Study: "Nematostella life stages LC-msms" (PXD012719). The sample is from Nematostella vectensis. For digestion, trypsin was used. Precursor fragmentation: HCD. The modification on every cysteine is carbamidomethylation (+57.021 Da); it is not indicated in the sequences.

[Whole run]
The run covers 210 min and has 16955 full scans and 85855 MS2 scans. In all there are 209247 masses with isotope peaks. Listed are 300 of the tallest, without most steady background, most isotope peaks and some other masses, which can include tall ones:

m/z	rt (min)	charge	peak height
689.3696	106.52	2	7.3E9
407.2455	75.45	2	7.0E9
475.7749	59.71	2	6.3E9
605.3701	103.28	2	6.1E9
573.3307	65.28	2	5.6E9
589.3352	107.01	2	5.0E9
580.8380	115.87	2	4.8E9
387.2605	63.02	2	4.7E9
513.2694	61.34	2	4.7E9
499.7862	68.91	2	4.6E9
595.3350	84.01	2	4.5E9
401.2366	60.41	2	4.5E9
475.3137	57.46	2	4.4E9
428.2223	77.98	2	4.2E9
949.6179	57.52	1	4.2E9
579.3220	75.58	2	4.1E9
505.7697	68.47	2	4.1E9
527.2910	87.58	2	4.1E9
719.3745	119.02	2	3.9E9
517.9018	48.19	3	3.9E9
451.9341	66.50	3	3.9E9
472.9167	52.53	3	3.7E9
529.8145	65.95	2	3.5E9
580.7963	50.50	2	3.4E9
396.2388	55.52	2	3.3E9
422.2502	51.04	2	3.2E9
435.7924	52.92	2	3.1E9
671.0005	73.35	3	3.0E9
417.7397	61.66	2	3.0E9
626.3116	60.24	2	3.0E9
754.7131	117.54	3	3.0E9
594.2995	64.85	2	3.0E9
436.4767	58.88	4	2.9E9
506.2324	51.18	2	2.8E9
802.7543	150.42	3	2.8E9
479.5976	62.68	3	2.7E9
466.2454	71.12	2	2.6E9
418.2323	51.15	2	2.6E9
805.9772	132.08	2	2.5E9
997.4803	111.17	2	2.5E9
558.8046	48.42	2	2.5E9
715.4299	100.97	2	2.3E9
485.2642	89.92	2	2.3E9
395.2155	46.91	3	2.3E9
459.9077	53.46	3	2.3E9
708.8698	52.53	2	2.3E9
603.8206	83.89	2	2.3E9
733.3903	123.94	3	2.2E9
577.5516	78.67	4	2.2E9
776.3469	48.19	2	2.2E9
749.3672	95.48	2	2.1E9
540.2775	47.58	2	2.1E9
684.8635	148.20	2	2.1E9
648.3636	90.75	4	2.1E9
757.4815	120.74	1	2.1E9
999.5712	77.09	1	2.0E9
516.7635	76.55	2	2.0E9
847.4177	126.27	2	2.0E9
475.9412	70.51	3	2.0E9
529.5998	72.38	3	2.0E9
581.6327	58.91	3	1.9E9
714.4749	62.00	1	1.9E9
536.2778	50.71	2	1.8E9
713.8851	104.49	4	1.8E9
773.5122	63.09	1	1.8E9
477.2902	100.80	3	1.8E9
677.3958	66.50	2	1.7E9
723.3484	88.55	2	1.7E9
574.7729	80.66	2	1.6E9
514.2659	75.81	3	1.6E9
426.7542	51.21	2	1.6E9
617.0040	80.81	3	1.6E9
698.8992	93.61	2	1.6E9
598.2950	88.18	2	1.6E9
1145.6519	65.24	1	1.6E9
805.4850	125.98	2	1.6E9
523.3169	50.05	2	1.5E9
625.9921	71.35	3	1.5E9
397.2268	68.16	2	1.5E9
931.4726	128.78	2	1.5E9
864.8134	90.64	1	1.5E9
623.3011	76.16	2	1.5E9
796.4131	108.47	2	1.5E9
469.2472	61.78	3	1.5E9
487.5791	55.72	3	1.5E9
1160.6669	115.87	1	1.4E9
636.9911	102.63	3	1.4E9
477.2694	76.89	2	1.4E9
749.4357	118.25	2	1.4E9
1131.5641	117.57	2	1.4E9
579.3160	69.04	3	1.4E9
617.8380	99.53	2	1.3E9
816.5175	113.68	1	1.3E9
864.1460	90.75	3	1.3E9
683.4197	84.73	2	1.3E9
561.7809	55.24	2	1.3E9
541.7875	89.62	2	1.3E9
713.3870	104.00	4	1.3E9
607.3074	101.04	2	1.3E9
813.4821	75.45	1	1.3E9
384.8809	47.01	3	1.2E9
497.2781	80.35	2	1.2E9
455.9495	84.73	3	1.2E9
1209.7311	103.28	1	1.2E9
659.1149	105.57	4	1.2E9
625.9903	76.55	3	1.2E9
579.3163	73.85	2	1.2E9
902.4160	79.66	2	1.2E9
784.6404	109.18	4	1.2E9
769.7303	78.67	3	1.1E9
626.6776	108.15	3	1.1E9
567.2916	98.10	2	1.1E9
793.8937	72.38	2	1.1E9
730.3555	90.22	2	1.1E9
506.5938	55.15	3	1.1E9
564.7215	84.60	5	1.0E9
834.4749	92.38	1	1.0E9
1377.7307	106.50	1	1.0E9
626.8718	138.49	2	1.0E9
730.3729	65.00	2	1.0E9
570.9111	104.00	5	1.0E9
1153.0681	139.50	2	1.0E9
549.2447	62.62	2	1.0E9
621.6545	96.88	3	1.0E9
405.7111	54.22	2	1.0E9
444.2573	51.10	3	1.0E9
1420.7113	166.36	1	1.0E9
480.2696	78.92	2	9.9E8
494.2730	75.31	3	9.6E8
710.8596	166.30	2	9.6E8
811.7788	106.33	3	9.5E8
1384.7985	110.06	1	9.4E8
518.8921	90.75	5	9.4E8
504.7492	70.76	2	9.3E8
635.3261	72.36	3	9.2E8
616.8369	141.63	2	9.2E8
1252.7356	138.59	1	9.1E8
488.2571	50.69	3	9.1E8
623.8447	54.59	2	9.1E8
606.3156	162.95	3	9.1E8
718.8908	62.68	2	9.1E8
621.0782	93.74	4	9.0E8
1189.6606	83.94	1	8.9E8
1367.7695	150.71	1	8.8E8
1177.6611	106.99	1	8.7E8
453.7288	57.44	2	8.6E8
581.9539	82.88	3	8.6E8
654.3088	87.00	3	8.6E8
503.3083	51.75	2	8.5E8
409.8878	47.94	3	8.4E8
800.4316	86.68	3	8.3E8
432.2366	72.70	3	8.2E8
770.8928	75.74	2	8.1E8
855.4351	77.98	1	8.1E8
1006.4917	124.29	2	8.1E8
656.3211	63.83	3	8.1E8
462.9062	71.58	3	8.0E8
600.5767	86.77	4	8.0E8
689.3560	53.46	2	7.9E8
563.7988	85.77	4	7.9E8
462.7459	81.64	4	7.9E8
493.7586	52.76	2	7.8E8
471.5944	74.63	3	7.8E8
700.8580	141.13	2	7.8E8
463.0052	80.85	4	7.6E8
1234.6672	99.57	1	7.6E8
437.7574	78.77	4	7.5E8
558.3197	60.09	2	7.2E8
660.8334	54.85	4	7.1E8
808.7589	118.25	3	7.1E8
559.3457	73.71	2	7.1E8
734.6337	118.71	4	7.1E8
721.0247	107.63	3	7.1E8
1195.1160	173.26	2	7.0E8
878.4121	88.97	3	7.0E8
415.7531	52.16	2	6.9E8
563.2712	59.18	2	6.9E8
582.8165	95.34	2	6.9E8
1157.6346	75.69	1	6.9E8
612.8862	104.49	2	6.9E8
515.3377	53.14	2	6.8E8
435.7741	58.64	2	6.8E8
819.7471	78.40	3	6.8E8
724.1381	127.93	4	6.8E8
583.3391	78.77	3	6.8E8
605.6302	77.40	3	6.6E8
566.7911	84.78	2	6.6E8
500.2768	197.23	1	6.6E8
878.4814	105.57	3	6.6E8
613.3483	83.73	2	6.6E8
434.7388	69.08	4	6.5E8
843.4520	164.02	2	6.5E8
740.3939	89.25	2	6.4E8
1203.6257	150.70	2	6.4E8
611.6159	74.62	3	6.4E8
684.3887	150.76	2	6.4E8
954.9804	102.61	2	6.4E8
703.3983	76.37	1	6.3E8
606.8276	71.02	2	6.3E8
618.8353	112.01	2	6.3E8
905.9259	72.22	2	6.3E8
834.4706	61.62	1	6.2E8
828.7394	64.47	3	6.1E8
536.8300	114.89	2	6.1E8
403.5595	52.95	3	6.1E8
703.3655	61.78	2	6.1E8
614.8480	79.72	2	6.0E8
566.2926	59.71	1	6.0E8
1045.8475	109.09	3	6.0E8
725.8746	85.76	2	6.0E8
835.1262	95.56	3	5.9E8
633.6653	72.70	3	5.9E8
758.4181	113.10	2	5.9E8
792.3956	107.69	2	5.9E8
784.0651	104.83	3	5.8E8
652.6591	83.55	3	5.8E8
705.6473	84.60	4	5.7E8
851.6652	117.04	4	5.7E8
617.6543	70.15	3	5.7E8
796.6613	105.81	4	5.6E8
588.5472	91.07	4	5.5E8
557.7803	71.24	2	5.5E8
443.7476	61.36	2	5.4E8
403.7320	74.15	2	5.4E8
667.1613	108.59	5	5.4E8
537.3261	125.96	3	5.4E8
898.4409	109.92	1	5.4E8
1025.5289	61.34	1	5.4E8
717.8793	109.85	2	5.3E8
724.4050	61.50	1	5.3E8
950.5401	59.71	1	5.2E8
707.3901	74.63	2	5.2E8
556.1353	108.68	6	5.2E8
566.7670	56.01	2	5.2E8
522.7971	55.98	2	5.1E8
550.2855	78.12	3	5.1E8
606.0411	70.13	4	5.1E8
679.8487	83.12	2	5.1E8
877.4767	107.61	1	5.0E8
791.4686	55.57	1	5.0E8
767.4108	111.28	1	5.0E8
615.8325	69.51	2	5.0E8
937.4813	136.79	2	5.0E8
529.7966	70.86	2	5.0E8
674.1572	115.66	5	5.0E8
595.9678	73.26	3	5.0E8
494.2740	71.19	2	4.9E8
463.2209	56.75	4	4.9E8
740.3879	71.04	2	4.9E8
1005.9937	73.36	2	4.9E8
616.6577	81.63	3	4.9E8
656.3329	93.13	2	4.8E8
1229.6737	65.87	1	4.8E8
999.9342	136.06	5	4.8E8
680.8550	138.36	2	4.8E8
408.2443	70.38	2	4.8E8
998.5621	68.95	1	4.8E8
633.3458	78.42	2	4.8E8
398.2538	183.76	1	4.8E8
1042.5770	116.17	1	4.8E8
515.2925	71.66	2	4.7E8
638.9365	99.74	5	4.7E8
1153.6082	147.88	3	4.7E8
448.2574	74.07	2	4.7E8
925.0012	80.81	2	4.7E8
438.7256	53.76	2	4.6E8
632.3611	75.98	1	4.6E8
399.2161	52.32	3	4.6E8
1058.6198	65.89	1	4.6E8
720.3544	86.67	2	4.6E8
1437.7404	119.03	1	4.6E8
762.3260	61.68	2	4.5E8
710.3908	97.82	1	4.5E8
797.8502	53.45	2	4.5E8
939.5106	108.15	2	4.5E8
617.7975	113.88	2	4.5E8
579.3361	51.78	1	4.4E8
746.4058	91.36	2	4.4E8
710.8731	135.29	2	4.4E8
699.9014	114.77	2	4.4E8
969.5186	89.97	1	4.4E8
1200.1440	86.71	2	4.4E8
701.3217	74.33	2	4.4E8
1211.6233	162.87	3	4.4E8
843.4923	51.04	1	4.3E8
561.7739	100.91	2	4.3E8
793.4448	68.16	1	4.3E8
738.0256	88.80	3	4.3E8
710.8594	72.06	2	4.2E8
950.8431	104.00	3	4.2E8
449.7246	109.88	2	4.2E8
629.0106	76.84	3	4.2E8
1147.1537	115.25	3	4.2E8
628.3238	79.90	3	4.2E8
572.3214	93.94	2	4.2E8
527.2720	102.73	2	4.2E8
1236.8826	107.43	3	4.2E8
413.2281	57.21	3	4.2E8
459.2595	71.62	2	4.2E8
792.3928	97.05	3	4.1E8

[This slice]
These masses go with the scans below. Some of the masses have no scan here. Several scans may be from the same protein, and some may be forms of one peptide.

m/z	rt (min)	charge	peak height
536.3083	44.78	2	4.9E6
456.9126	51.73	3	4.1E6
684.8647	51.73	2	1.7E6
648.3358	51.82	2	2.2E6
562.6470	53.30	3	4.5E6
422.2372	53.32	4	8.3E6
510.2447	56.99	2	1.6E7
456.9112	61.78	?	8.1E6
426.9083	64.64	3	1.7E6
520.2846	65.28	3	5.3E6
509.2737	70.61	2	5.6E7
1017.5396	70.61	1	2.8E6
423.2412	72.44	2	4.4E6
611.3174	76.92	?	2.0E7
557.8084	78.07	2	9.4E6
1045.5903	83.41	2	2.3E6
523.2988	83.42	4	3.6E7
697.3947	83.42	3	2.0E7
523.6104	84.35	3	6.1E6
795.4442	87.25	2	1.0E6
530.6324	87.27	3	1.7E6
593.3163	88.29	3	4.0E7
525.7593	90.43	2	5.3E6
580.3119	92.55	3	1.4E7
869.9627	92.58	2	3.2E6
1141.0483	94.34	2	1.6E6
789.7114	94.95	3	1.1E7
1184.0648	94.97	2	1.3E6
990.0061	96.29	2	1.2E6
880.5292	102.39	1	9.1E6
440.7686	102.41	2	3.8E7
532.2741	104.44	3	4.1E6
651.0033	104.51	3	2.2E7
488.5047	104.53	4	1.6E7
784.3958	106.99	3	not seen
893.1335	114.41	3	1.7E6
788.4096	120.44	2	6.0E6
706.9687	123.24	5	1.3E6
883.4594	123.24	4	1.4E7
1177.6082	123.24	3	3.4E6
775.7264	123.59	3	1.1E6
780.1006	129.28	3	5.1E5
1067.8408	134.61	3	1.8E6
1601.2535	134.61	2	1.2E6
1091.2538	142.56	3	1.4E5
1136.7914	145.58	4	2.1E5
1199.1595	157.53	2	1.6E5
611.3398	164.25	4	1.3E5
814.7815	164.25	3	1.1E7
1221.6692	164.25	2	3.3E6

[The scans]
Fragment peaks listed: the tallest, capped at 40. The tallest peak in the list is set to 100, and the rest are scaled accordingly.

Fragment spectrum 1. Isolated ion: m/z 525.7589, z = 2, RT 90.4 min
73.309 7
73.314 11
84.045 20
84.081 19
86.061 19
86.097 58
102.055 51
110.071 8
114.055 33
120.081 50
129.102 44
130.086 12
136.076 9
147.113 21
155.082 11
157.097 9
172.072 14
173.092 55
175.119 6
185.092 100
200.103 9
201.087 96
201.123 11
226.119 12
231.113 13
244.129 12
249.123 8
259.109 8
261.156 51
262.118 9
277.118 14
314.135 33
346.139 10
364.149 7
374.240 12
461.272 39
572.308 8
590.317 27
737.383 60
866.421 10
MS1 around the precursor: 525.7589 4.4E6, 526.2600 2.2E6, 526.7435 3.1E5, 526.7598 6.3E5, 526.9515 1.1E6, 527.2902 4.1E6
Candidate: [Acetyl]-AAEFESLNK
Certainty: 99%
Protein: Beta-ureidopropionase (NEMVEDRAFT_v1g211696, A7SG03)
Assignments:
  84.05 immonium E-H2O
  84.08 immonium K-NH3
  86.06 a1
  86.10 immonium L/I
  102.06 immonium E
  114.06 b1
  120.08 immonium F
  129.10 y1-H2O
  130.09 y1-NH3
  147.11 y1
  157.10 a2
  173.09 internal-AE-CO
  185.09 b2
  201.09 internal-AE
  201.12 internal-SL
  244.13 y2-NH3
  249.12 internal-EF-CO
  259.11 internal-EF-H2O
  261.16 y2
  277.12 internal-EF
  314.14 b3
  346.14 internal-FES-H2O
  364.15 internal-FES
  374.24 y3
  461.27 y4
  572.31 y5-H2O
  590.32 y5
  737.38 y6
  866.42 y7

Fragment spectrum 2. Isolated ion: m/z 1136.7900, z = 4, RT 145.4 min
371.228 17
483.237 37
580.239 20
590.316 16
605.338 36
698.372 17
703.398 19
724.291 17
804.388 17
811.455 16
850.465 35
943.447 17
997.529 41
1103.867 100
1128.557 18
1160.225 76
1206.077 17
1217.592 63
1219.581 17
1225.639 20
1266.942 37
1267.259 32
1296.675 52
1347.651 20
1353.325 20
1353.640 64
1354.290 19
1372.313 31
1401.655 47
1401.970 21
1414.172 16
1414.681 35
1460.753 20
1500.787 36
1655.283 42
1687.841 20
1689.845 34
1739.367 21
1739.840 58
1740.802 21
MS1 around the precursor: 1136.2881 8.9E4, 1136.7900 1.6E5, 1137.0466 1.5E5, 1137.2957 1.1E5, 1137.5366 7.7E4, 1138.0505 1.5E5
Candidate: LEVSGPYFGDPAPPCKPGPCWQLWDYEVAEVFFLGEKEK via the M+2 peak
Certainty: 90%
Protein: Uncharacterized protein (NEMVEDRAFT_v1g110064, A7S9M0)
Assignments:
  483.24 internal-PPCK
  580.24 internal-PYFGD
  590.32 y5
  698.37 y12++
  703.40 y6
  850.47 y7
  997.53 y8
  1103.87 y27+++
  1225.64 y10
  1296.68 y11
  1414.17 y23++
  1414.68 y23++ 13C
  1655.28 y27++
  1687.84 y14

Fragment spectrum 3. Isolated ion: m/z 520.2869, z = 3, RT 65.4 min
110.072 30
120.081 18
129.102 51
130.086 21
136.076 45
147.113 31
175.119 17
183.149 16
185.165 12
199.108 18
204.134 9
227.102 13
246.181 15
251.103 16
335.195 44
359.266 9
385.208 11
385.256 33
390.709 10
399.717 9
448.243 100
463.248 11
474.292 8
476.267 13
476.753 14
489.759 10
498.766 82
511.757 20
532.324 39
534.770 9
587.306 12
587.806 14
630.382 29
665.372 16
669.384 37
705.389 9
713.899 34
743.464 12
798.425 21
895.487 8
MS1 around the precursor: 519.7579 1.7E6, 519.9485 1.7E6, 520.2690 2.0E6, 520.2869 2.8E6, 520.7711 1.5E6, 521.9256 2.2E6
Candidate: MPSKDQQLGVDLVK via the M+1 peak
Certainty: 90%
Protein: Heat shock protein 60 (NEMVEDRAFT_v1g178049, A7RHS7)
Assignments:
  129.10 y1-H2O
  130.09 y1-NH3
  147.11 y1
  246.18 y2
  359.27 y3
  474.29 y4
  476.27 y13+++
  630.38 y6
  665.37 y12++
  705.39 y13-NH3++
  713.90 y13++
  743.46 y7

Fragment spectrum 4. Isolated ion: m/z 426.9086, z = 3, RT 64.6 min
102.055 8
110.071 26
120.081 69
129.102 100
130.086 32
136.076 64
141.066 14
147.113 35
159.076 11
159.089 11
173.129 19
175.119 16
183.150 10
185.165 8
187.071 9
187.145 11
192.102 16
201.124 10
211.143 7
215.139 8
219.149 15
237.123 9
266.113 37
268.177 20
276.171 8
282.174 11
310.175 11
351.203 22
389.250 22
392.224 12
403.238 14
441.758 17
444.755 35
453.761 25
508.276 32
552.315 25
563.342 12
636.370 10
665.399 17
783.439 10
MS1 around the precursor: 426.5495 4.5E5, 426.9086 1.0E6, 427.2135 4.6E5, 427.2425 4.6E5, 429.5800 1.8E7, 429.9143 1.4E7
Candidate: EGPLVFKPTYK
Certainty: 99%
Protein: Inositol polyphosphate-related phosphatase domain-containing protein (NEMVEDRAFT_v1g248701, A7T4D0)
Assignments:
  102.06 a1
  120.08 immonium F
  129.10 y1-H2O
  130.09 y1-NH3
  136.08 immonium Y
  147.11 y1
  159.08 a2
  183.15 internal-PL-CO
  187.07 b2
  211.14 internal-PL
  266.11 b3-H2O
  276.17 internal-FK
  310.18 y2
  392.22 y6++
  441.76 y7++
  508.28 y4
  636.37 y5
  783.44 y6

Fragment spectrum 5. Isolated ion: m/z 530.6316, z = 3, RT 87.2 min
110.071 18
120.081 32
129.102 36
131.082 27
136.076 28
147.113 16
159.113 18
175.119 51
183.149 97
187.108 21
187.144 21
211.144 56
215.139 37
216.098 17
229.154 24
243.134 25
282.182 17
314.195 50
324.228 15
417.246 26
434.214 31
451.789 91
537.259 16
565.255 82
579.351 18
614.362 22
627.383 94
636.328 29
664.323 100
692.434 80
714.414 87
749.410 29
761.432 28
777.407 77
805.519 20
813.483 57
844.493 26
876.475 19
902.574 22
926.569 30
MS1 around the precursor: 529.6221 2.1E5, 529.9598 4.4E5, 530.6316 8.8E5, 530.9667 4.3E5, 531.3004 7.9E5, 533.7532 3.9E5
Candidate: RYNMVIVSPILER
Certainty: 99%
Protein: Beta-ureidopropionase (NEMVEDRAFT_v1g211696, A7SG03)
Assignments:
  136.08 immonium Y
  159.11 internal-VS-CO
  175.12 y1
  183.15 internal-PI-CO
  187.11 internal-VS
  211.14 internal-PI
  215.14 internal-LE-CO
  243.13 internal-LE
  314.20 y5++
  324.23 internal-PIL
  417.25 y3
  434.21 b3
  537.26 a4
  565.26 b4
  627.38 y5
  636.33 a5
  664.32 b5
  714.41 y6
  749.41 a6
  777.41 b6
  813.48 y7
  876.48 b7
  926.57 y8

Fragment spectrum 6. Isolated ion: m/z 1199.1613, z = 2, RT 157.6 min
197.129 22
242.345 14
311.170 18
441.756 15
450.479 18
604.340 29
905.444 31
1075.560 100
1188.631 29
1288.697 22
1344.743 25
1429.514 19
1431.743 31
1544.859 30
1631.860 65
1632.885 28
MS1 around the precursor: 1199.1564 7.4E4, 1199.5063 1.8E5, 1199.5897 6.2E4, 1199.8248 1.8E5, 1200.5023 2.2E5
Candidate: VNPVLATASLSGVLGLWDLSTQR
Certainty: 90%
Protein: Angio-associated migratory cell protein (NEMVEDRAFT_v1g171651, A7SKP0)
Assignments:
  197.13 internal-PV
  311.17 b3
  604.34 y5
  905.44 y7
  1075.56 y9
  1188.63 y10
  1344.74 y12
  1431.74 y13
  1544.86 y14
  1631.86 y15

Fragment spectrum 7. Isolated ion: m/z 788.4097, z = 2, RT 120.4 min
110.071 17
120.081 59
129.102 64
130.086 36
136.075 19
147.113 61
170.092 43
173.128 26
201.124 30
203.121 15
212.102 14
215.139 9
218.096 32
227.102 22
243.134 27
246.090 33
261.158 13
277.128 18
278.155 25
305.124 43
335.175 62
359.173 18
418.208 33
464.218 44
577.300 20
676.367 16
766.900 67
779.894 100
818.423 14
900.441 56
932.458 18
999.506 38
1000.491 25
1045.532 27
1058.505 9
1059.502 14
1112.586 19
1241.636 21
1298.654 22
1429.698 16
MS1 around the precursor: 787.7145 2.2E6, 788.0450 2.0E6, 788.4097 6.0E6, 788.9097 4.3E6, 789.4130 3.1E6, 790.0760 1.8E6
Candidate: no confident match

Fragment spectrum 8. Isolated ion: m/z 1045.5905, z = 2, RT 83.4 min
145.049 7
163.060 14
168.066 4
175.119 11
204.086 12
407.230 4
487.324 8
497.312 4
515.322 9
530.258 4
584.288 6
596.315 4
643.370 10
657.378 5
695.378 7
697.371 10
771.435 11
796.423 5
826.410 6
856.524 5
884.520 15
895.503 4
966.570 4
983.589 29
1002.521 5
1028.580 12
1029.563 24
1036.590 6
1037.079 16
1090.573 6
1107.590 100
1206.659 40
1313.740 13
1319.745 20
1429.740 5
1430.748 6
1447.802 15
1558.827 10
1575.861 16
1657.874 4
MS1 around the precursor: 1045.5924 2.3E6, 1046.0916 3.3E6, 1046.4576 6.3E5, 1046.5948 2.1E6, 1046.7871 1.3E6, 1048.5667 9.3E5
Candidate: KISSVQQIVPALELANSHR
Certainty: 99%
Protein: Heat shock protein 60 (NEMVEDRAFT_v1g178049, A7RHS7)
Assignments:
  175.12 y1
  487.32 a5
  497.31 b5-H2O
  515.32 b5
  584.29 y5
  697.37 y6
  771.44 b7
  826.41 y7
  856.52 a8
  884.52 b8
  966.57 b9-NH3
  983.59 b9
  1036.59 parent-H2O++
  1037.08 parent-NH3++
  1090.57 y10-NH3
  1107.59 y10
  1206.66 y11
  1319.75 y12
  1447.80 y13
  1558.83 y14-NH3
  1575.86 y14

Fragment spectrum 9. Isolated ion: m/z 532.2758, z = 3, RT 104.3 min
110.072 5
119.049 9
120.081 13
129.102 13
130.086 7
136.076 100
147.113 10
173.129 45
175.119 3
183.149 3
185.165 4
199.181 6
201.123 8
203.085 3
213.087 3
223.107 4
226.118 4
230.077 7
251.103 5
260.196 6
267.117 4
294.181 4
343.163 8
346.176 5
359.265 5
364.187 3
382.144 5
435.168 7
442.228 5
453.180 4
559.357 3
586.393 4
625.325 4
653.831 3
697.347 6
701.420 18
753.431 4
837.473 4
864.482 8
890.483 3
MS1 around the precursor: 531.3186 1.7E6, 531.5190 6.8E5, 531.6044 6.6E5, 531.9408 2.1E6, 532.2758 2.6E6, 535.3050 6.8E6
Candidate: SLSGPDFHALQFFK via the M+1 peak
Certainty: 99%
Protein: Uncharacterized protein (NEMVEDRAFT_v1g110064, A7S9M0)
Assignments:
  110.07 immonium H
  120.08 immonium F
  129.10 y1-H2O
  130.09 y1-NH3
  147.11 y1
  173.13 a2
  201.12 b2
  294.18 y2
  442.23 b5
  625.33 y10++
  653.83 y11++
  697.35 y12++
  753.43 y6
  890.48 y7

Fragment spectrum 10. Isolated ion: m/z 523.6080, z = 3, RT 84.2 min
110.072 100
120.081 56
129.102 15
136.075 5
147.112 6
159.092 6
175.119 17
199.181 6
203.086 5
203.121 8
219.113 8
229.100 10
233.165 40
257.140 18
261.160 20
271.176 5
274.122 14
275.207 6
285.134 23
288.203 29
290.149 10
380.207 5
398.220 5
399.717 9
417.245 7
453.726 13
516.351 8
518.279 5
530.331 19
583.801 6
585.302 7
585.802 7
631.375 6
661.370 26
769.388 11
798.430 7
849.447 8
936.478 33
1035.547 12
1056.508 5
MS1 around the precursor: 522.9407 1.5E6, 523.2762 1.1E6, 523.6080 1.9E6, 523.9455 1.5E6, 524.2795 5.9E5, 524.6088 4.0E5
Candidate: IFAAMVSSMDGAIKK
Certainty: 90%
Protein: Sulfatase N-terminal domain-containing protein (NEMVEDRAFT_v1g157973, A7RFN2)
Assignments:
  120.08 immonium F
  129.10 y1-H2O
  147.11 y1
  233.17 a2
  261.16 b2
  274.12 internal-AAM
  275.21 y2
  290.15 internal-FAA
  516.35 y5
  518.28 y10++
  583.80 y11++
  631.38 y6
  849.45 y8
  936.48 y9
  1035.55 y10

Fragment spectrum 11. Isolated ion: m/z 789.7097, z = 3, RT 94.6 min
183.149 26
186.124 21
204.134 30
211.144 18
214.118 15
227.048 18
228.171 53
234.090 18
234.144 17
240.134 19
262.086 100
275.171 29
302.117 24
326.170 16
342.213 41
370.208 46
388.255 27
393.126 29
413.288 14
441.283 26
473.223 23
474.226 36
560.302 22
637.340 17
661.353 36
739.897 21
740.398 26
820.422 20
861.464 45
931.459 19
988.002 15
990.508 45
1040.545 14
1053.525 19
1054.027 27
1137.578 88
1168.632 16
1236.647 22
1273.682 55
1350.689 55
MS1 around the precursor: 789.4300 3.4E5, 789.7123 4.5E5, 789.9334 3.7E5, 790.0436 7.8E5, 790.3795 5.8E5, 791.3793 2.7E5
Candidate: TCMIDDSGTLPLDKPFNVEKS
Certainty: 90%
Protein: Peptidyl-prolyl cis-trans isomerase (NEMVEDRAFT_v1g215109, A7SNV4)
Assignments:
  234.09 a2
  234.14 y2
  262.09 b2
  326.17 internal-PLD
  393.13 b3
  637.34 y11++
  820.42 y7
  931.46 y17++
  988.00 y18++
  1053.53 y19++
  1054.03 y19++ 13C
  1273.68 y11

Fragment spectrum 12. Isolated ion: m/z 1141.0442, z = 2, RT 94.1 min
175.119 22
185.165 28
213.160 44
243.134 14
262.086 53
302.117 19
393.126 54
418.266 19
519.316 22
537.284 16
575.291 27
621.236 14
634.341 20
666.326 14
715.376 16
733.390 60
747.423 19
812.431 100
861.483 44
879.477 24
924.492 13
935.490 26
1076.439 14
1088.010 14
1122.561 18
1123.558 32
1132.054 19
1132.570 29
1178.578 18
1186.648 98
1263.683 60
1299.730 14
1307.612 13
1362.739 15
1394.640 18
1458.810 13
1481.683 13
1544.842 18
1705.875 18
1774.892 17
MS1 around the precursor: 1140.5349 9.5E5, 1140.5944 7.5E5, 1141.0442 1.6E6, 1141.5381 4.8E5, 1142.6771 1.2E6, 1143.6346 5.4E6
Candidate: TCMIDDSGTLPLDKPFNVEK via the M+1 peak
Certainty: 45%
Other contenders: none of these (55%)
Protein: Peptidyl-prolyl cis-trans isomerase (NEMVEDRAFT_v1g215109, A7SNV4), if the peptide is right
Assignments:
  262.09 b2
  393.13 b3
  621.24 b5
  715.38 y6-H2O
  733.39 y6
  861.48 y7
  935.49 y17-H2O++
  1076.44 b10-H2O
  1186.65 y10
  1299.73 y11
  1544.84 y14
  1774.89 y16

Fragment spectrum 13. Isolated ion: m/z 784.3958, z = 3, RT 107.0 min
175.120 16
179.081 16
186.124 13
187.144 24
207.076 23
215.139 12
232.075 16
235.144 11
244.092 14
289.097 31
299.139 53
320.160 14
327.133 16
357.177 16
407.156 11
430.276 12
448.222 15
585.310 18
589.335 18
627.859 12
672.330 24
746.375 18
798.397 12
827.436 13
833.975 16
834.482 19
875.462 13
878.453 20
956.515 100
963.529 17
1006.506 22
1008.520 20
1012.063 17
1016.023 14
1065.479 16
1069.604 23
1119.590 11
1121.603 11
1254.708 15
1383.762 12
Candidate: VRWDPSGPLLYSCCLDGVVR via the M+2 peak
Certainty: 90%
Protein: Angio-associated migratory cell protein (NEMVEDRAFT_v1g171651, A7SKP0)
Assignments:
  175.12 y1
  430.28 y4
  448.22 b8++
  798.40 b7
  1008.52 b9
  1065.48 y9
  1121.60 b10

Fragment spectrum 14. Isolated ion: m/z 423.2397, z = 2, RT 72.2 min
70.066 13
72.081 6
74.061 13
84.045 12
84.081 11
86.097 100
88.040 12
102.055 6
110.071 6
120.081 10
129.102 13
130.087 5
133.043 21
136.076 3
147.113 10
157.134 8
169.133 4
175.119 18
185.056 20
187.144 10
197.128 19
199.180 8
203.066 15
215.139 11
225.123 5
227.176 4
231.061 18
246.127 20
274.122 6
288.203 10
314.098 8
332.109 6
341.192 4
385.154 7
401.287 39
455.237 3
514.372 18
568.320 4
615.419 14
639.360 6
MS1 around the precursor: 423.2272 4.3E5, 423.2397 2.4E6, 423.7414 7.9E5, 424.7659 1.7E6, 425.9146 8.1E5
Candidate: DDTILLR
Certainty: 99%
Protein: Heat shock protein 60 (NEMVEDRAFT_v1g178049, A7RHS7)
Assignments:
  74.06 immonium T
  86.10 immonium L/I
  88.04 a1
  175.12 y1
  187.14 internal-TI-CO
  197.13 internal-TI-H2O
  199.18 internal-IL-CO
  203.07 a2
  215.14 internal-TI
  227.18 internal-IL
  231.06 b2
  288.20 y2
  314.10 b3-H2O
  332.11 b3
  401.29 y3
  514.37 y4
  615.42 y5

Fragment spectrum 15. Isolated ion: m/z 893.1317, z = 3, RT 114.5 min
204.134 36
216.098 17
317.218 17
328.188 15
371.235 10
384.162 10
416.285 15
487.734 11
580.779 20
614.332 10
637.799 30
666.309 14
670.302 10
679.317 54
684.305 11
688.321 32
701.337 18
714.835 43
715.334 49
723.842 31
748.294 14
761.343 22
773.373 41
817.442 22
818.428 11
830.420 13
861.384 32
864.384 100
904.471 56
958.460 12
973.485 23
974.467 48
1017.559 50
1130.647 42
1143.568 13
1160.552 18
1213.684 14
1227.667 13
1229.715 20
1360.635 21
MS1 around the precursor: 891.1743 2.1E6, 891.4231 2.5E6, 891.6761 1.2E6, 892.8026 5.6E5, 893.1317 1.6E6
Candidate: DHTHQEILWNTAVIISNTGEVIGK via the M+2 peak
Certainty: 99%
Protein: Beta-ureidopropionase (NEMVEDRAFT_v1g211696, A7SG03)
Assignments:
  204.13 y2
  216.10 internal-NT
  317.22 y3
  416.29 y4
  487.73 b8++
  580.78 b9++
  637.80 b10++
  679.32 b11-H2O++
  688.32 b11++
  714.84 b12-H2O++
  715.33 b12-NH3++
  723.84 b12++
  748.29 b6
  773.37 b13++
  817.44 y8
  861.38 b7
  904.47 y9
  974.47 b8
  1017.56 y10
  1130.65 y11
  1160.55 b9
  1229.72 y12

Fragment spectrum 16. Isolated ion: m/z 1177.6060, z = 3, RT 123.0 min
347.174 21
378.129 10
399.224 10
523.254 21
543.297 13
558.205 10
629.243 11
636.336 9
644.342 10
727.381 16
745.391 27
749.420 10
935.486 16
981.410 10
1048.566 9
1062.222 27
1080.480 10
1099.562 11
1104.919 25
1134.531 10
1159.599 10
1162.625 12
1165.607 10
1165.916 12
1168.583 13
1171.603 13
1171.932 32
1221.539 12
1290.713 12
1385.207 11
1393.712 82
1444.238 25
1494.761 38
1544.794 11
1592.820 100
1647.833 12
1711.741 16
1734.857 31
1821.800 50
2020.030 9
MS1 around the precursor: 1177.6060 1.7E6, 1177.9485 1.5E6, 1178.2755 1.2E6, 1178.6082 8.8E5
Candidate: MSKPVTTPEEIAQVATISANGDKNIGELISSAMK
Certainty: 90%
Protein: Heat shock protein 60 (NEMVEDRAFT_v1g178049, A7RHS7)
Assignments:
  347.17 b3
  399.22 internal-PVTT
  523.25 y5
  543.30 b5
  636.34 y6
  644.34 b6
  727.38 b7-H2O
  745.39 b7
  749.42 y7
  935.49 y9
  1048.57 y10
  1062.22 y31+++
  1104.92 y32+++
  1159.60 y23++
  1171.60 parent-H2O+++
  1171.93 parent-NH3+++
  1290.71 y12
  1385.21 y27-NH3++
  1393.71 y27++
  1444.24 y28++
  1494.76 y29++
  1592.82 y31++
  1647.83 y16
  1734.86 y17
  2020.03 y20

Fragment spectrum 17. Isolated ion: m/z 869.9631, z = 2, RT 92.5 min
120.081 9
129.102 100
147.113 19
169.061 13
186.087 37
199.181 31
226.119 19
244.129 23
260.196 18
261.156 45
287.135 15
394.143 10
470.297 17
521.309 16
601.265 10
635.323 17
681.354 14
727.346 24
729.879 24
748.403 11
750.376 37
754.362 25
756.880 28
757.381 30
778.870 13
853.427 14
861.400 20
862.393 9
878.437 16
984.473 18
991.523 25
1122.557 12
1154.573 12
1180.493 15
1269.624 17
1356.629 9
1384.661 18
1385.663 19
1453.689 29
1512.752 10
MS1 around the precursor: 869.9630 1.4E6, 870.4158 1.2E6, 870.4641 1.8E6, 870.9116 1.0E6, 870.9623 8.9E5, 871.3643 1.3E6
Candidate: IIKDFMIQGGDFINK
Certainty: 99%
Protein: Peptidyl-prolyl cis-trans isomerase (NEMVEDRAFT_v1g215109, A7SNV4)
Assignments:
  120.08 immonium F
  129.10 y1-H2O
  147.11 y1
  186.09 internal-QG
  199.18 a2
  244.13 y2-NH3
  261.16 y2
  394.14 internal-DFM
  470.30 b4
  521.31 y4
  635.32 y11++
  748.40 b6
  750.38 y7
  756.88 y13++
  757.38 y13++ 13C
  878.44 y8
  991.52 y9
  1122.56 y10
  1269.62 y11
  1384.66 y12
  1385.66 y12 13C
  1512.75 y13

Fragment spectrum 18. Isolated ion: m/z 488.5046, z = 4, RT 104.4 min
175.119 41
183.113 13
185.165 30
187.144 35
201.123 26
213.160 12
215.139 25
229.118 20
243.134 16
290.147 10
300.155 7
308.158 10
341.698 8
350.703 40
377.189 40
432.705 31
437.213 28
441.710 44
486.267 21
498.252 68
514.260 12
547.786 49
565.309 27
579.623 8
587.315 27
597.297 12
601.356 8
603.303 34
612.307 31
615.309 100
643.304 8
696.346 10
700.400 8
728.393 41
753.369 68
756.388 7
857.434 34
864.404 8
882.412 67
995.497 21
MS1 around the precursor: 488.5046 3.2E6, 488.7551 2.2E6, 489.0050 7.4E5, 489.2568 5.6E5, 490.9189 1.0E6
Candidate: TLRDELEVIEGMKFDR
Certainty: 99%
Protein: Heat shock protein 60 (NEMVEDRAFT_v1g178049, A7RHS7)
Assignments:
  175.12 y1
  185.17 internal-VI-CO
  187.14 a2
  201.12 internal-EV-CO
  213.16 internal-VI
  215.14 b2
  229.12 internal-EV
  243.13 internal-EL
  290.15 y2
  300.16 internal-IEG
  308.16 b5++
  377.19 y6++
  432.71 y7-H2O++
  437.21 y3
  441.71 y7++
  486.27 b4
  498.25 y8++
  514.26 internal-LRDE
  547.79 y9++
  565.31 y4
  579.62 y14+++
  587.32 a5
  597.30 b5-H2O
  603.30 y10-H2O++
  612.31 y10++
  615.31 b5
  696.35 y5
  700.40 a6
  728.39 b6
  753.37 y6
  857.43 b7
  864.40 y7-H2O
  882.41 y7
  995.50 y8

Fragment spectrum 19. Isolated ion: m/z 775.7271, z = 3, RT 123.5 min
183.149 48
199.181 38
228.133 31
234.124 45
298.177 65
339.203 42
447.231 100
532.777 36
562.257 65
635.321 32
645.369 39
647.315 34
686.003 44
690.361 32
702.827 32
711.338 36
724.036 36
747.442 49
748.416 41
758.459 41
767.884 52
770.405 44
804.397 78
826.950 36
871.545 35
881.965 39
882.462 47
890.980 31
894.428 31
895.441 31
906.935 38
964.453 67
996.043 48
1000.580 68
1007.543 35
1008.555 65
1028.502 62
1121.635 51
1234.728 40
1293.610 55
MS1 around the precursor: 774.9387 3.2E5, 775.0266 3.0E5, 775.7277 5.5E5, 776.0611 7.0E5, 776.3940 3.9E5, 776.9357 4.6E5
Candidate: [Carbamyl]-IIKDFMIQGGDFINKDGTGGR
Certainty: 60%
Other contenders: IIK[Carbamyl]DFMIQGGDFINKDGTGGR (10%); none of these (30%)
Protein: Peptidyl-prolyl cis-trans isomerase (NEMVEDRAFT_v1g215109, A7SNV4), if the peptide is right
Assignments (best match):
  447.23 y5
  532.78 y10++
  562.26 y6
  647.32 y13++
  686.00 y19+++
  690.36 y7
  702.83 y14-NH3++
  711.34 y14++
  767.88 y15++
  804.40 y8
  882.46 b15++
  906.94 y17++
  964.45 y18++
  1028.50 y19++
  1293.61 y13

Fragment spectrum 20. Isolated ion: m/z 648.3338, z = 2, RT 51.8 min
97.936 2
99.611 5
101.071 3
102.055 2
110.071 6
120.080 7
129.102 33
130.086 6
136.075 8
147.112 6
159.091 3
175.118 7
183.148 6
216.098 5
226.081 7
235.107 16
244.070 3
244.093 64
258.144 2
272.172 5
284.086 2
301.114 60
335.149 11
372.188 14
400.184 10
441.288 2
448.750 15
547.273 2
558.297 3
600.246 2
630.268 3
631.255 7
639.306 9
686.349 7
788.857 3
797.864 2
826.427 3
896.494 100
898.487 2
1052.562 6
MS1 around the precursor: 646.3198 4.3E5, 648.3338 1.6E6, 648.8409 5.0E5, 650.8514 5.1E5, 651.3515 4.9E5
Candidate: NEGVPIQSAQPR
Certainty: 90%
Protein: FERM adjacent domain-containing protein (NEMVEDRAFT_v1g171267, A7SJJ2)
Assignments:
  101.07 immonium Q
  102.06 immonium E
  175.12 y1
  216.10 a2
  226.08 b2-H2O
  244.09 b2
  272.17 y2
  284.09 b3-NH3
  301.11 b3
  372.19 a4
  400.18 b4
  448.75 y8++
  558.30 y5
  686.35 y6
  896.49 y8

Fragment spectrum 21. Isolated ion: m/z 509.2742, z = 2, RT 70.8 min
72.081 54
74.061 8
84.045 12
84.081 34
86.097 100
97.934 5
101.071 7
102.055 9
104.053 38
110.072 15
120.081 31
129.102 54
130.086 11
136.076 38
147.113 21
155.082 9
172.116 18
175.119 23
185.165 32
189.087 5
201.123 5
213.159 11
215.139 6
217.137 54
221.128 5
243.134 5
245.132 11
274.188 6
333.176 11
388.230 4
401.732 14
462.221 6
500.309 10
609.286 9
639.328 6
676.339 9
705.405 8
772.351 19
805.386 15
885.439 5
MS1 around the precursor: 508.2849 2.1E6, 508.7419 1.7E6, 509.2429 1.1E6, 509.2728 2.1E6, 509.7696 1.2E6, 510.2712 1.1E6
Candidate: VLEGMDVVR
Certainty: 98%
Protein: Peptidyl-prolyl cis-trans isomerase (NEMVEDRAFT_v1g215109, A7SNV4)
Assignments:
  72.08 immonium V
  84.05 immonium E-H2O
  86.10 immonium L/I
  102.06 immonium E
  104.05 immonium M
  175.12 y1
  185.17 a2
  213.16 b2
  274.19 y2
  676.34 y6
  805.39 y7
Further peaks fit a co-eluting peptide: MLYFEGEK, 2+, precursor 508.74. Ions: y1 147.11, b2 245.13, y3 333.18, y4 462.22, y5 609.29, y6 772.35, y7 885.44

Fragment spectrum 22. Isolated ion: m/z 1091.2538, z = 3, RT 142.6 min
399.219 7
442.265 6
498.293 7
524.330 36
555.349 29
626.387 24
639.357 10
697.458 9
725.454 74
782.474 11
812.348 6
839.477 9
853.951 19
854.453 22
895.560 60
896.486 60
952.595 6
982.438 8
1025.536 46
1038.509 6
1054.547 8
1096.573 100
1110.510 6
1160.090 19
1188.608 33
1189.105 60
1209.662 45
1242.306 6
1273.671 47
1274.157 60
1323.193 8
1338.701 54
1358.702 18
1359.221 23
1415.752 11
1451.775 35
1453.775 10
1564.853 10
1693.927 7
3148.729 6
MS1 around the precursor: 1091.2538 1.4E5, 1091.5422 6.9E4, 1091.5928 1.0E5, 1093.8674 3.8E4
Candidate: KVDVIAVGIGQDVNEAELLEIAEGGLDHVIR
Certainty: 40%
Other contenders: none of these (60%)
Assignments:
  442.27 b4
  524.33 y4
  555.35 b5
  626.39 b6
  639.36 y5
  697.46 a7
  725.45 b7
  782.47 b8
  895.56 b9
  952.60 b10
  1096.57 y20++
  1189.11 y22++
  1274.16 y24++
  1359.22 y26++
  1415.75 y27++

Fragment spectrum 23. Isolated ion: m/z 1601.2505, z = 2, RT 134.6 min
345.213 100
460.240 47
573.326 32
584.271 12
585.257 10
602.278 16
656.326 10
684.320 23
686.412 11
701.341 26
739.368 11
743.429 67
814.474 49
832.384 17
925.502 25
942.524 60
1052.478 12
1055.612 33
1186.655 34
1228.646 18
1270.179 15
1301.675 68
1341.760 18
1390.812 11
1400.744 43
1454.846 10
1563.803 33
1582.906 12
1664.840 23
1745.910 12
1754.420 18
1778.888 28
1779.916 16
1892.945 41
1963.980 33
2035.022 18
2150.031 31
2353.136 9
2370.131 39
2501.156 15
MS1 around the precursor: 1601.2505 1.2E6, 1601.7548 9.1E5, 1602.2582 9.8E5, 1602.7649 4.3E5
Candidate: VSSLENAMGYDAANNTYVDMIQAGIIDPTK
Certainty: 99%
Protein: Heat shock protein 60 (NEMVEDRAFT_v1g178049, A7RHS7)
Assignments:
  345.21 y3
  460.24 y4
  573.33 y5
  684.32 b7-NH3
  686.41 y6
  701.34 b7
  743.43 y7
  814.47 y8
  832.38 b8
  925.50 y9-NH3
  942.52 y9
  1052.48 b10
  1055.61 y10
  1186.66 y11
  1301.68 y12
  1400.74 y13
  1563.80 y14
  1664.84 y15
  1778.89 y16
  1892.95 y17
  1963.98 y18
  2035.02 y19
  2150.03 y20
  2353.14 y22-NH3
  2370.13 y22
  2501.16 y23

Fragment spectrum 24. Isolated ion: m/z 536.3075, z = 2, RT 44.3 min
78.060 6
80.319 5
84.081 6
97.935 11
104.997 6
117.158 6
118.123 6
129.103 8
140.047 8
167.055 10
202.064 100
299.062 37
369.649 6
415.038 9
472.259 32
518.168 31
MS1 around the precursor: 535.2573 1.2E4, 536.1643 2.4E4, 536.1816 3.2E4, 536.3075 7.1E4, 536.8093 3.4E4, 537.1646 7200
Candidate: none found

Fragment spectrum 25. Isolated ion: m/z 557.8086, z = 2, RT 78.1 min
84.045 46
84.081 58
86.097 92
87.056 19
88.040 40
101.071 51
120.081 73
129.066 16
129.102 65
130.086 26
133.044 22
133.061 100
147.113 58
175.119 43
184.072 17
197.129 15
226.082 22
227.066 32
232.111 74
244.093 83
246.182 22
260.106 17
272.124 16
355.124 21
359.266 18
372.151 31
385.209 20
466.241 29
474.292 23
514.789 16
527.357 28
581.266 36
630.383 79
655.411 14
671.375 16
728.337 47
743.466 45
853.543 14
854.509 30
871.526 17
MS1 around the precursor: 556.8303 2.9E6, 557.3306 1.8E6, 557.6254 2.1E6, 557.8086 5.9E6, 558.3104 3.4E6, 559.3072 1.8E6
Candidate: DQQLGVDLVK
Certainty: 99%
Protein: Heat shock protein 60 (NEMVEDRAFT_v1g178049, A7RHS7)
Assignments:
  84.05 immonium Q-NH3
  84.08 immonium K-NH3
  86.10 immonium L/I
  88.04 a1
  101.07 immonium Q
  129.10 y1-H2O
  130.09 y1-NH3
  147.11 y1
  226.08 b2-H2O
  227.07 b2-NH3
  244.09 b2
  246.18 y2
  272.12 internal-GVD
  355.12 b3-NH3
  359.27 y3
  372.15 b3
  385.21 internal-LGVD
  474.29 y4
  630.38 y6
  743.47 y7
  871.53 y8

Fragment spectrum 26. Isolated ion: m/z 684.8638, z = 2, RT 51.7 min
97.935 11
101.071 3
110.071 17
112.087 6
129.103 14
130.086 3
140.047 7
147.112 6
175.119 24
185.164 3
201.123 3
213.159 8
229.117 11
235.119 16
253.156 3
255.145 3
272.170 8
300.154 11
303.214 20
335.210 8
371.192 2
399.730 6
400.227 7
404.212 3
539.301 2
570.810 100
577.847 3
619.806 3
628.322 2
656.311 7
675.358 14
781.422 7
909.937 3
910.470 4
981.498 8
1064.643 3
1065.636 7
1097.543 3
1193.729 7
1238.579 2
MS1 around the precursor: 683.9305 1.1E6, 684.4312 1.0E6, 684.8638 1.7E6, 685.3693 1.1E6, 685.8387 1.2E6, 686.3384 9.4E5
Candidate: IDAAAEELRQPR
Certainty: 99%
Protein: Beta-ureidopropionase (NEMVEDRAFT_v1g211696, A7SG03)
Assignments:
  101.07 immonium Q
  112.09 immonium R-NH3
  175.12 y1
  201.12 a2
  229.12 b2
  255.15 y2-NH3
  272.17 y2
  300.15 b3
  371.19 b4
  399.73 y6++
  400.23 y3
  539.30 y4-NH3
  570.81 y10++
  619.81 y11-NH3++
  628.32 y11++
  781.42 y6-NH3
  910.47 y7-NH3
  981.50 y8-NH3
  1097.54 b10

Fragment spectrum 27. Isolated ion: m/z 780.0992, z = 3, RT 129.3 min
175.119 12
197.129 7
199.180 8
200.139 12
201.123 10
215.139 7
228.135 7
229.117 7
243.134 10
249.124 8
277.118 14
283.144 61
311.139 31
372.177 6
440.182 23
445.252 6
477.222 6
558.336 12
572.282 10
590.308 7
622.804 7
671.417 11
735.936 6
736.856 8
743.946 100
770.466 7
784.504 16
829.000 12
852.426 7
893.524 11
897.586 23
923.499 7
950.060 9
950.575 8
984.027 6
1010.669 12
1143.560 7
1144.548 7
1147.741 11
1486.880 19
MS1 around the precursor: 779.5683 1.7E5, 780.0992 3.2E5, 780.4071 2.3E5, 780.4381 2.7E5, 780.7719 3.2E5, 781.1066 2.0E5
Candidate: YFELEVAPGGQHLLLLLNGVR
Certainty: 99%
Protein: Uncharacterized protein (NEMVEDRAFT_v1g110064, A7S9M0)
Assignments:
  175.12 y1
  200.14 internal-LN-CO
  201.12 internal-EV-CO
  215.14 internal-EL-CO
  228.14 internal-LN
  229.12 internal-EV
  243.13 internal-EL
  249.12 internal-FE-CO
  277.12 internal-FE
  283.14 a2
  311.14 b2
  372.18 internal-ELE
  440.18 b3
  445.25 y4
  477.22 internal-PGGQH
  558.34 y5
  590.31 internal-PGGQHL
  671.42 y6
  743.95 y14++
  784.50 y7
  829.00 y16++
  852.43 b7
  893.52 y17++
  897.59 y8
  950.06 y18++
  1010.67 y9
  1147.74 y10
  1486.88 y14

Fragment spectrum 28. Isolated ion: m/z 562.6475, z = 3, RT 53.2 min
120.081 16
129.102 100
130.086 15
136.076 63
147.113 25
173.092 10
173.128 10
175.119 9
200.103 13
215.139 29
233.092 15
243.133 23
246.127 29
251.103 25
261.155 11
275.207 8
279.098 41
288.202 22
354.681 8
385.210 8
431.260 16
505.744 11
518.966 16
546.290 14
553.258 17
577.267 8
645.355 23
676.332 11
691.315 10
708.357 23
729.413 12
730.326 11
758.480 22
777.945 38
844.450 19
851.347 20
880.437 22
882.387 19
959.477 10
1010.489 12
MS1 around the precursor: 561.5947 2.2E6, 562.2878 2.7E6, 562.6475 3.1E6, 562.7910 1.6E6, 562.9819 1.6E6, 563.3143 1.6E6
Candidate: MPSKDQQLGVDLVKK
Certainty: 90%
Protein: Heat shock protein 60 (NEMVEDRAFT_v1g178049, A7RHS7)
Assignments:
  129.10 y1-H2O
  130.09 y1-NH3
  147.11 y1
  275.21 y2
  518.97 y14+++
  729.41 y13++
  758.48 y7
  777.95 y14++

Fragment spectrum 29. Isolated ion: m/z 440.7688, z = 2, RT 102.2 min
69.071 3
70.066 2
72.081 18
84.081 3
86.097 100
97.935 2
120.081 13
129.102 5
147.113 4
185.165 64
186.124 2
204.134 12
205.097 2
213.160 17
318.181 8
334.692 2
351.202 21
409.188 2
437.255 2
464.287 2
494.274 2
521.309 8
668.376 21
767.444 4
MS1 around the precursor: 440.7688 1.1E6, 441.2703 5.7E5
Candidate: IVFGIFGK
Certainty: 99%
Protein: Peptidyl-prolyl cis-trans isomerase (NEMVEDRAFT_v1g215109, A7SNV4)
Assignments:
  72.08 immonium V
  84.08 immonium K-NH3
  86.10 immonium L/I
  120.08 immonium F
  129.10 y1-H2O
  147.11 y1
  185.17 a2
  186.12 y2-H2O
  204.13 y2
  205.10 internal-FG
  213.16 b2
  318.18 internal-FGI
  334.69 y6++
  351.20 y3
  464.29 y4
  521.31 y5
  668.38 y6
  767.44 y7

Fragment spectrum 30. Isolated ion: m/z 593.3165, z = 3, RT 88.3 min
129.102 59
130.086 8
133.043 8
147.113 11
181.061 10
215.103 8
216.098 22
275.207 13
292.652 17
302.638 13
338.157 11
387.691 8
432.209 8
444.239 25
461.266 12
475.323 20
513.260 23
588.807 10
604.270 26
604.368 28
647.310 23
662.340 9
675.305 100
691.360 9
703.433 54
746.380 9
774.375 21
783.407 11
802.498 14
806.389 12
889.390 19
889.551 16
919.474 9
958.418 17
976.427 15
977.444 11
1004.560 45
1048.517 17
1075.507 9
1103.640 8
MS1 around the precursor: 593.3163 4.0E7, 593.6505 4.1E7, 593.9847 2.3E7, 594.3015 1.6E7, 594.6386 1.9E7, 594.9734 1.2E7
Candidate: RGVMCAVDSVVESLKK
Certainty: 99%
Protein: Heat shock protein 60 (NEMVEDRAFT_v1g178049, A7RHS7)
Assignments:
  129.10 y1-H2O
  130.09 y1-NH3
  133.04 immonium C(cam)
  147.11 y1
  215.10 internal-VD
  275.21 y2
  302.64 b5++
  338.16 b6++
  387.69 b7++
  444.24 b4
  475.32 y4
  604.27 b5
  604.37 y5
  647.31 a6
  675.31 b6
  703.43 y6
  746.38 a7
  774.38 b7
  802.50 y7
  958.42 b9-H2O
  976.43 b9
  1004.56 y9
  1075.51 b10
  1103.64 y10
Further peaks fit a co-eluting peptide: SQELFKELDEIQSSK, 3+, precursor 594.30. Ions: b2 216.10, y6 691.36, y7 806.39, y8 919.47, y9 1048.52

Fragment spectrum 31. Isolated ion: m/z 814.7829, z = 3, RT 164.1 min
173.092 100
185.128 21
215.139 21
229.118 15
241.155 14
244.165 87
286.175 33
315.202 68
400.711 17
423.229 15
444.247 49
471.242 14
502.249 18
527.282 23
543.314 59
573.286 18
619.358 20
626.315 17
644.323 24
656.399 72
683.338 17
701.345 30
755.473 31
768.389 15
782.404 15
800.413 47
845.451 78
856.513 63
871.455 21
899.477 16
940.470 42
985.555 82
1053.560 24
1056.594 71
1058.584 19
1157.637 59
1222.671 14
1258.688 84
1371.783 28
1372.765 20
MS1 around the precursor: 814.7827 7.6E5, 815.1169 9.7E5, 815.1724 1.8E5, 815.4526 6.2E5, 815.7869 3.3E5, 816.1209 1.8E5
Candidate: TAITDAAGVASLLTTAETVIVEAPK
Certainty: 99%
Protein: Heat shock protein 60 (NEMVEDRAFT_v1g178049, A7RHS7)
Assignments:
  173.09 b2
  185.13 internal-AI
  215.14 internal-IT
  229.12 internal-VE
  244.17 y2
  286.18 b3
  315.20 y3
  444.25 y4
  502.25 b5
  543.31 y5
  573.29 b6
  626.32 b7-H2O
  644.32 b7
  656.40 y6
  683.34 b8-H2O
  701.35 b8
  755.47 y7
  782.40 b9-H2O
  800.41 b9
  856.51 y8
  871.46 b10
  940.47 b11-H2O
  985.56 y9
  1053.56 b12-H2O
  1056.59 y10
  1157.64 y11
  1258.69 y12
  1371.78 y13

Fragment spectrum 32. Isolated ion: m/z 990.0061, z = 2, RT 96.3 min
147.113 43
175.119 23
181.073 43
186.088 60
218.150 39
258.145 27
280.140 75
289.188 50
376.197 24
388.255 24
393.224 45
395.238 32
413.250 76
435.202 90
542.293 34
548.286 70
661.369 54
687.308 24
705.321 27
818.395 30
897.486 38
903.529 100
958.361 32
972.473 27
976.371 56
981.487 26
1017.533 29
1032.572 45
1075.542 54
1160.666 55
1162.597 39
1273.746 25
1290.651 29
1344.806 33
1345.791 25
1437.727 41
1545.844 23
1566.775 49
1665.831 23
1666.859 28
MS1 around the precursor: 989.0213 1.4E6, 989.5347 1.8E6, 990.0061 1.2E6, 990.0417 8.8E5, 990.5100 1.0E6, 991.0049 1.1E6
Candidate: GQKVEFQDCLLLLCQK
Certainty: 99%
Protein: Heat shock protein 60 (NEMVEDRAFT_v1g178049, A7RHS7)
Assignments:
  147.11 y1
  186.09 b2
  258.15 y2-NH3
  395.24 b4-H2O
  413.25 b4
  435.20 y3
  542.29 b5
  548.29 y4
  661.37 y5
  981.49 parent-NH3++
  1162.60 y9
  1290.65 y10
  1437.73 y11
  1566.78 y12
  1665.83 y13

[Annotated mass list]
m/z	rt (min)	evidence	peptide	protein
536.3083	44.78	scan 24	unknown	-
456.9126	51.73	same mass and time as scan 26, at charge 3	IDAAAEELRQPR	Beta-ureidopropionase (A7SG03)
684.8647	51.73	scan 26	IDAAAEELRQPR	Beta-ureidopropionase (A7SG03)
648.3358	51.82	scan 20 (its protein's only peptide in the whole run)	NEGVPIQSAQPR	FERM adjacent domain-containing protein (A7SJJ2) (rests on one peptide)
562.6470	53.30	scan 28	MPSKDQQLGVDLVKK	Heat shock protein 60 (A7RHS7)
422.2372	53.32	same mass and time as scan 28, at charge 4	MPSKDQQLGVDLVKK	Heat shock protein 60 (A7RHS7)
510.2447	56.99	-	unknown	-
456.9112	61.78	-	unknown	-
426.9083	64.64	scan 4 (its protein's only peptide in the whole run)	EGPLVFKPTYK	Inositol polyphosphate-related phosphatase domain-containing protein (A7T4D0) (rests on one peptide)
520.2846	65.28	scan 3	MPSKDQQLGVDLVK via the M+1 peak	Heat shock protein 60 (A7RHS7)
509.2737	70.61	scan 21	VLEGMDVVR	Peptidyl-prolyl cis-trans isomerase (A7SNV4)
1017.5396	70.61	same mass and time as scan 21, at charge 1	VLEGMDVVR	Peptidyl-prolyl cis-trans isomerase (A7SNV4)
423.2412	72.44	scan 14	DDTILLR	Heat shock protein 60 (A7RHS7)
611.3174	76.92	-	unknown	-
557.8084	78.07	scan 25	DQQLGVDLVK	Heat shock protein 60 (A7RHS7)
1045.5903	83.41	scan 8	KISSVQQIVPALELANSHR	Heat shock protein 60 (A7RHS7)
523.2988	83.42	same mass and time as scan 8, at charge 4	KISSVQQIVPALELANSHR	Heat shock protein 60 (A7RHS7)
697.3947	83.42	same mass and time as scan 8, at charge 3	KISSVQQIVPALELANSHR	Heat shock protein 60 (A7RHS7)
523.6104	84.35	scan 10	IFAAMVSSMDGAIKK	Sulfatase N-terminal domain-containing protein (A7RFN2)
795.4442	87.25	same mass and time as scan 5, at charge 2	RYNMVIVSPILER	Beta-ureidopropionase (A7SG03)
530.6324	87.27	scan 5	RYNMVIVSPILER	Beta-ureidopropionase (A7SG03)
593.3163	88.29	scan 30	RGVMCAVDSVVESLKK	Heat shock protein 60 (A7RHS7)
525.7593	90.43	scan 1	[Acetyl]-AAEFESLNK	Beta-ureidopropionase (A7SG03)
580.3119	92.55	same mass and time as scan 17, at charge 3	IIKDFMIQGGDFINK	Peptidyl-prolyl cis-trans isomerase (A7SNV4)
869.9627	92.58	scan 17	IIKDFMIQGGDFINK	Peptidyl-prolyl cis-trans isomerase (A7SNV4)
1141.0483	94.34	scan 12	TCMIDDSGTLPLDKPFNVEK via the M+1 peak (only a guess)	Peptidyl-prolyl cis-trans isomerase (A7SNV4), if the peptide is right
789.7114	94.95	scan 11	TCMIDDSGTLPLDKPFNVEKS	Peptidyl-prolyl cis-trans isomerase (A7SNV4)
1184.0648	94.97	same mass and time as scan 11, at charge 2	TCMIDDSGTLPLDKPFNVEKS	Peptidyl-prolyl cis-trans isomerase (A7SNV4)
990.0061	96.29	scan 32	GQKVEFQDCLLLLCQK	Heat shock protein 60 (A7RHS7)
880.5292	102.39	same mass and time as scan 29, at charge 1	IVFGIFGK	Peptidyl-prolyl cis-trans isomerase (A7SNV4)
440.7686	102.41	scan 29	IVFGIFGK	Peptidyl-prolyl cis-trans isomerase (A7SNV4)
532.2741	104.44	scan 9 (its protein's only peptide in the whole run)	SLSGPDFHALQFFK via the M+1 peak	Uncharacterized protein (A7S9M0) (rests on one peptide)
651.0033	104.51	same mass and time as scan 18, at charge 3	TLRDELEVIEGMKFDR	Heat shock protein 60 (A7RHS7)
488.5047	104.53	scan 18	TLRDELEVIEGMKFDR	Heat shock protein 60 (A7RHS7)
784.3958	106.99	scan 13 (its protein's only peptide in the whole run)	VRWDPSGPLLYSCCLDGVVR via the M+2 peak	Angio-associated migratory cell protein (A7SKP0) (rests on one peptide)
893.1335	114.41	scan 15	DHTHQEILWNTAVIISNTGEVIGK via the M+2 peak	Beta-ureidopropionase (A7SG03)
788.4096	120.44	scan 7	unknown	-
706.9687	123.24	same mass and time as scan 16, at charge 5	MSKPVTTPEEIAQVATISANGDKNIGELISSAMK	Heat shock protein 60 (A7RHS7)
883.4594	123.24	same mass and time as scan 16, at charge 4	MSKPVTTPEEIAQVATISANGDKNIGELISSAMK	Heat shock protein 60 (A7RHS7)
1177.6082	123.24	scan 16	MSKPVTTPEEIAQVATISANGDKNIGELISSAMK	Heat shock protein 60 (A7RHS7)
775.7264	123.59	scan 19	[Carbamyl]-IIKDFMIQGGDFINKDGTGGR (uncertain)	Peptidyl-prolyl cis-trans isomerase (A7SNV4), if the peptide is right
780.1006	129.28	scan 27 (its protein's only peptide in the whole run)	YFELEVAPGGQHLLLLLNGVR	Uncharacterized protein (A7S9M0) (rests on one peptide)
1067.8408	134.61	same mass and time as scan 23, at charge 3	VSSLENAMGYDAANNTYVDMIQAGIIDPTK	Heat shock protein 60 (A7RHS7)
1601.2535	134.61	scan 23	VSSLENAMGYDAANNTYVDMIQAGIIDPTK	Heat shock protein 60 (A7RHS7)
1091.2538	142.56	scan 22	KVDVIAVGIGQDVNEAELLEIAEGGLDHVIR (only a guess)	-
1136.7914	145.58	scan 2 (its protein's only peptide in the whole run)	LEVSGPYFGDPAPPCKPGPCWQLWDYEVAEVFFLGEKEK via the M+2 peak	Uncharacterized protein (A7S9M0) (rests on one peptide)
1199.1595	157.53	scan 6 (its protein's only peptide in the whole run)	VNPVLATASLSGVLGLWDLSTQR	Angio-associated migratory cell protein (A7SKP0) (rests on one peptide)
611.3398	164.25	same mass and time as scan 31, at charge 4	TAITDAAGVASLLTTAETVIVEAPK	Heat shock protein 60 (A7RHS7)
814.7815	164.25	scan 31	TAITDAAGVASLLTTAETVIVEAPK	Heat shock protein 60 (A7RHS7)
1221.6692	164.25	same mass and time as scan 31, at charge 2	TAITDAAGVASLLTTAETVIVEAPK	Heat shock protein 60 (A7RHS7)

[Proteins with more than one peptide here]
- Scans 1, 5, 15 and 26: 4 peptides of Beta-ureidopropionase (NEMVEDRAFT_v1g211696, A7SG03). These scans cover residues 2-10, 58-69 and 156-192 of its 359 residues.
- Scans 2, 9 and 27: 3 peptides of Uncharacterized protein (NEMVEDRAFT_v1g110064, A7S9M0). These scans cover residues 32-91 and 154-167 of its 189 residues.
- Scans 3, 8, 14, 16, 18, 23, 25, 28, 30, 31 and 32: 11 peptides of Heat shock protein 60 (NEMVEDRAFT_v1g178049, A7RHS7). These scans cover residues 152-201, 216-231, 244-278, 363-369, 466-480, 504-533 and 537-561 of its 587 residues.
- Scans 6 and 13: 2 peptides of Angio-associated migratory cell protein (NEMVEDRAFT_v1g171651, A7SKP0). These scans cover residues 311-333 and 347-366 of its 417 residues.
- Scans 11, 17, 21 and 29: 4 peptides of Peptidyl-prolyl cis-trans isomerase (NEMVEDRAFT_v1g215109, A7SNV4). These scans cover residues 52-59, 88-102, 164-172 and 187-207 of its 207 residues. Scans 12 and 19 may belong here too.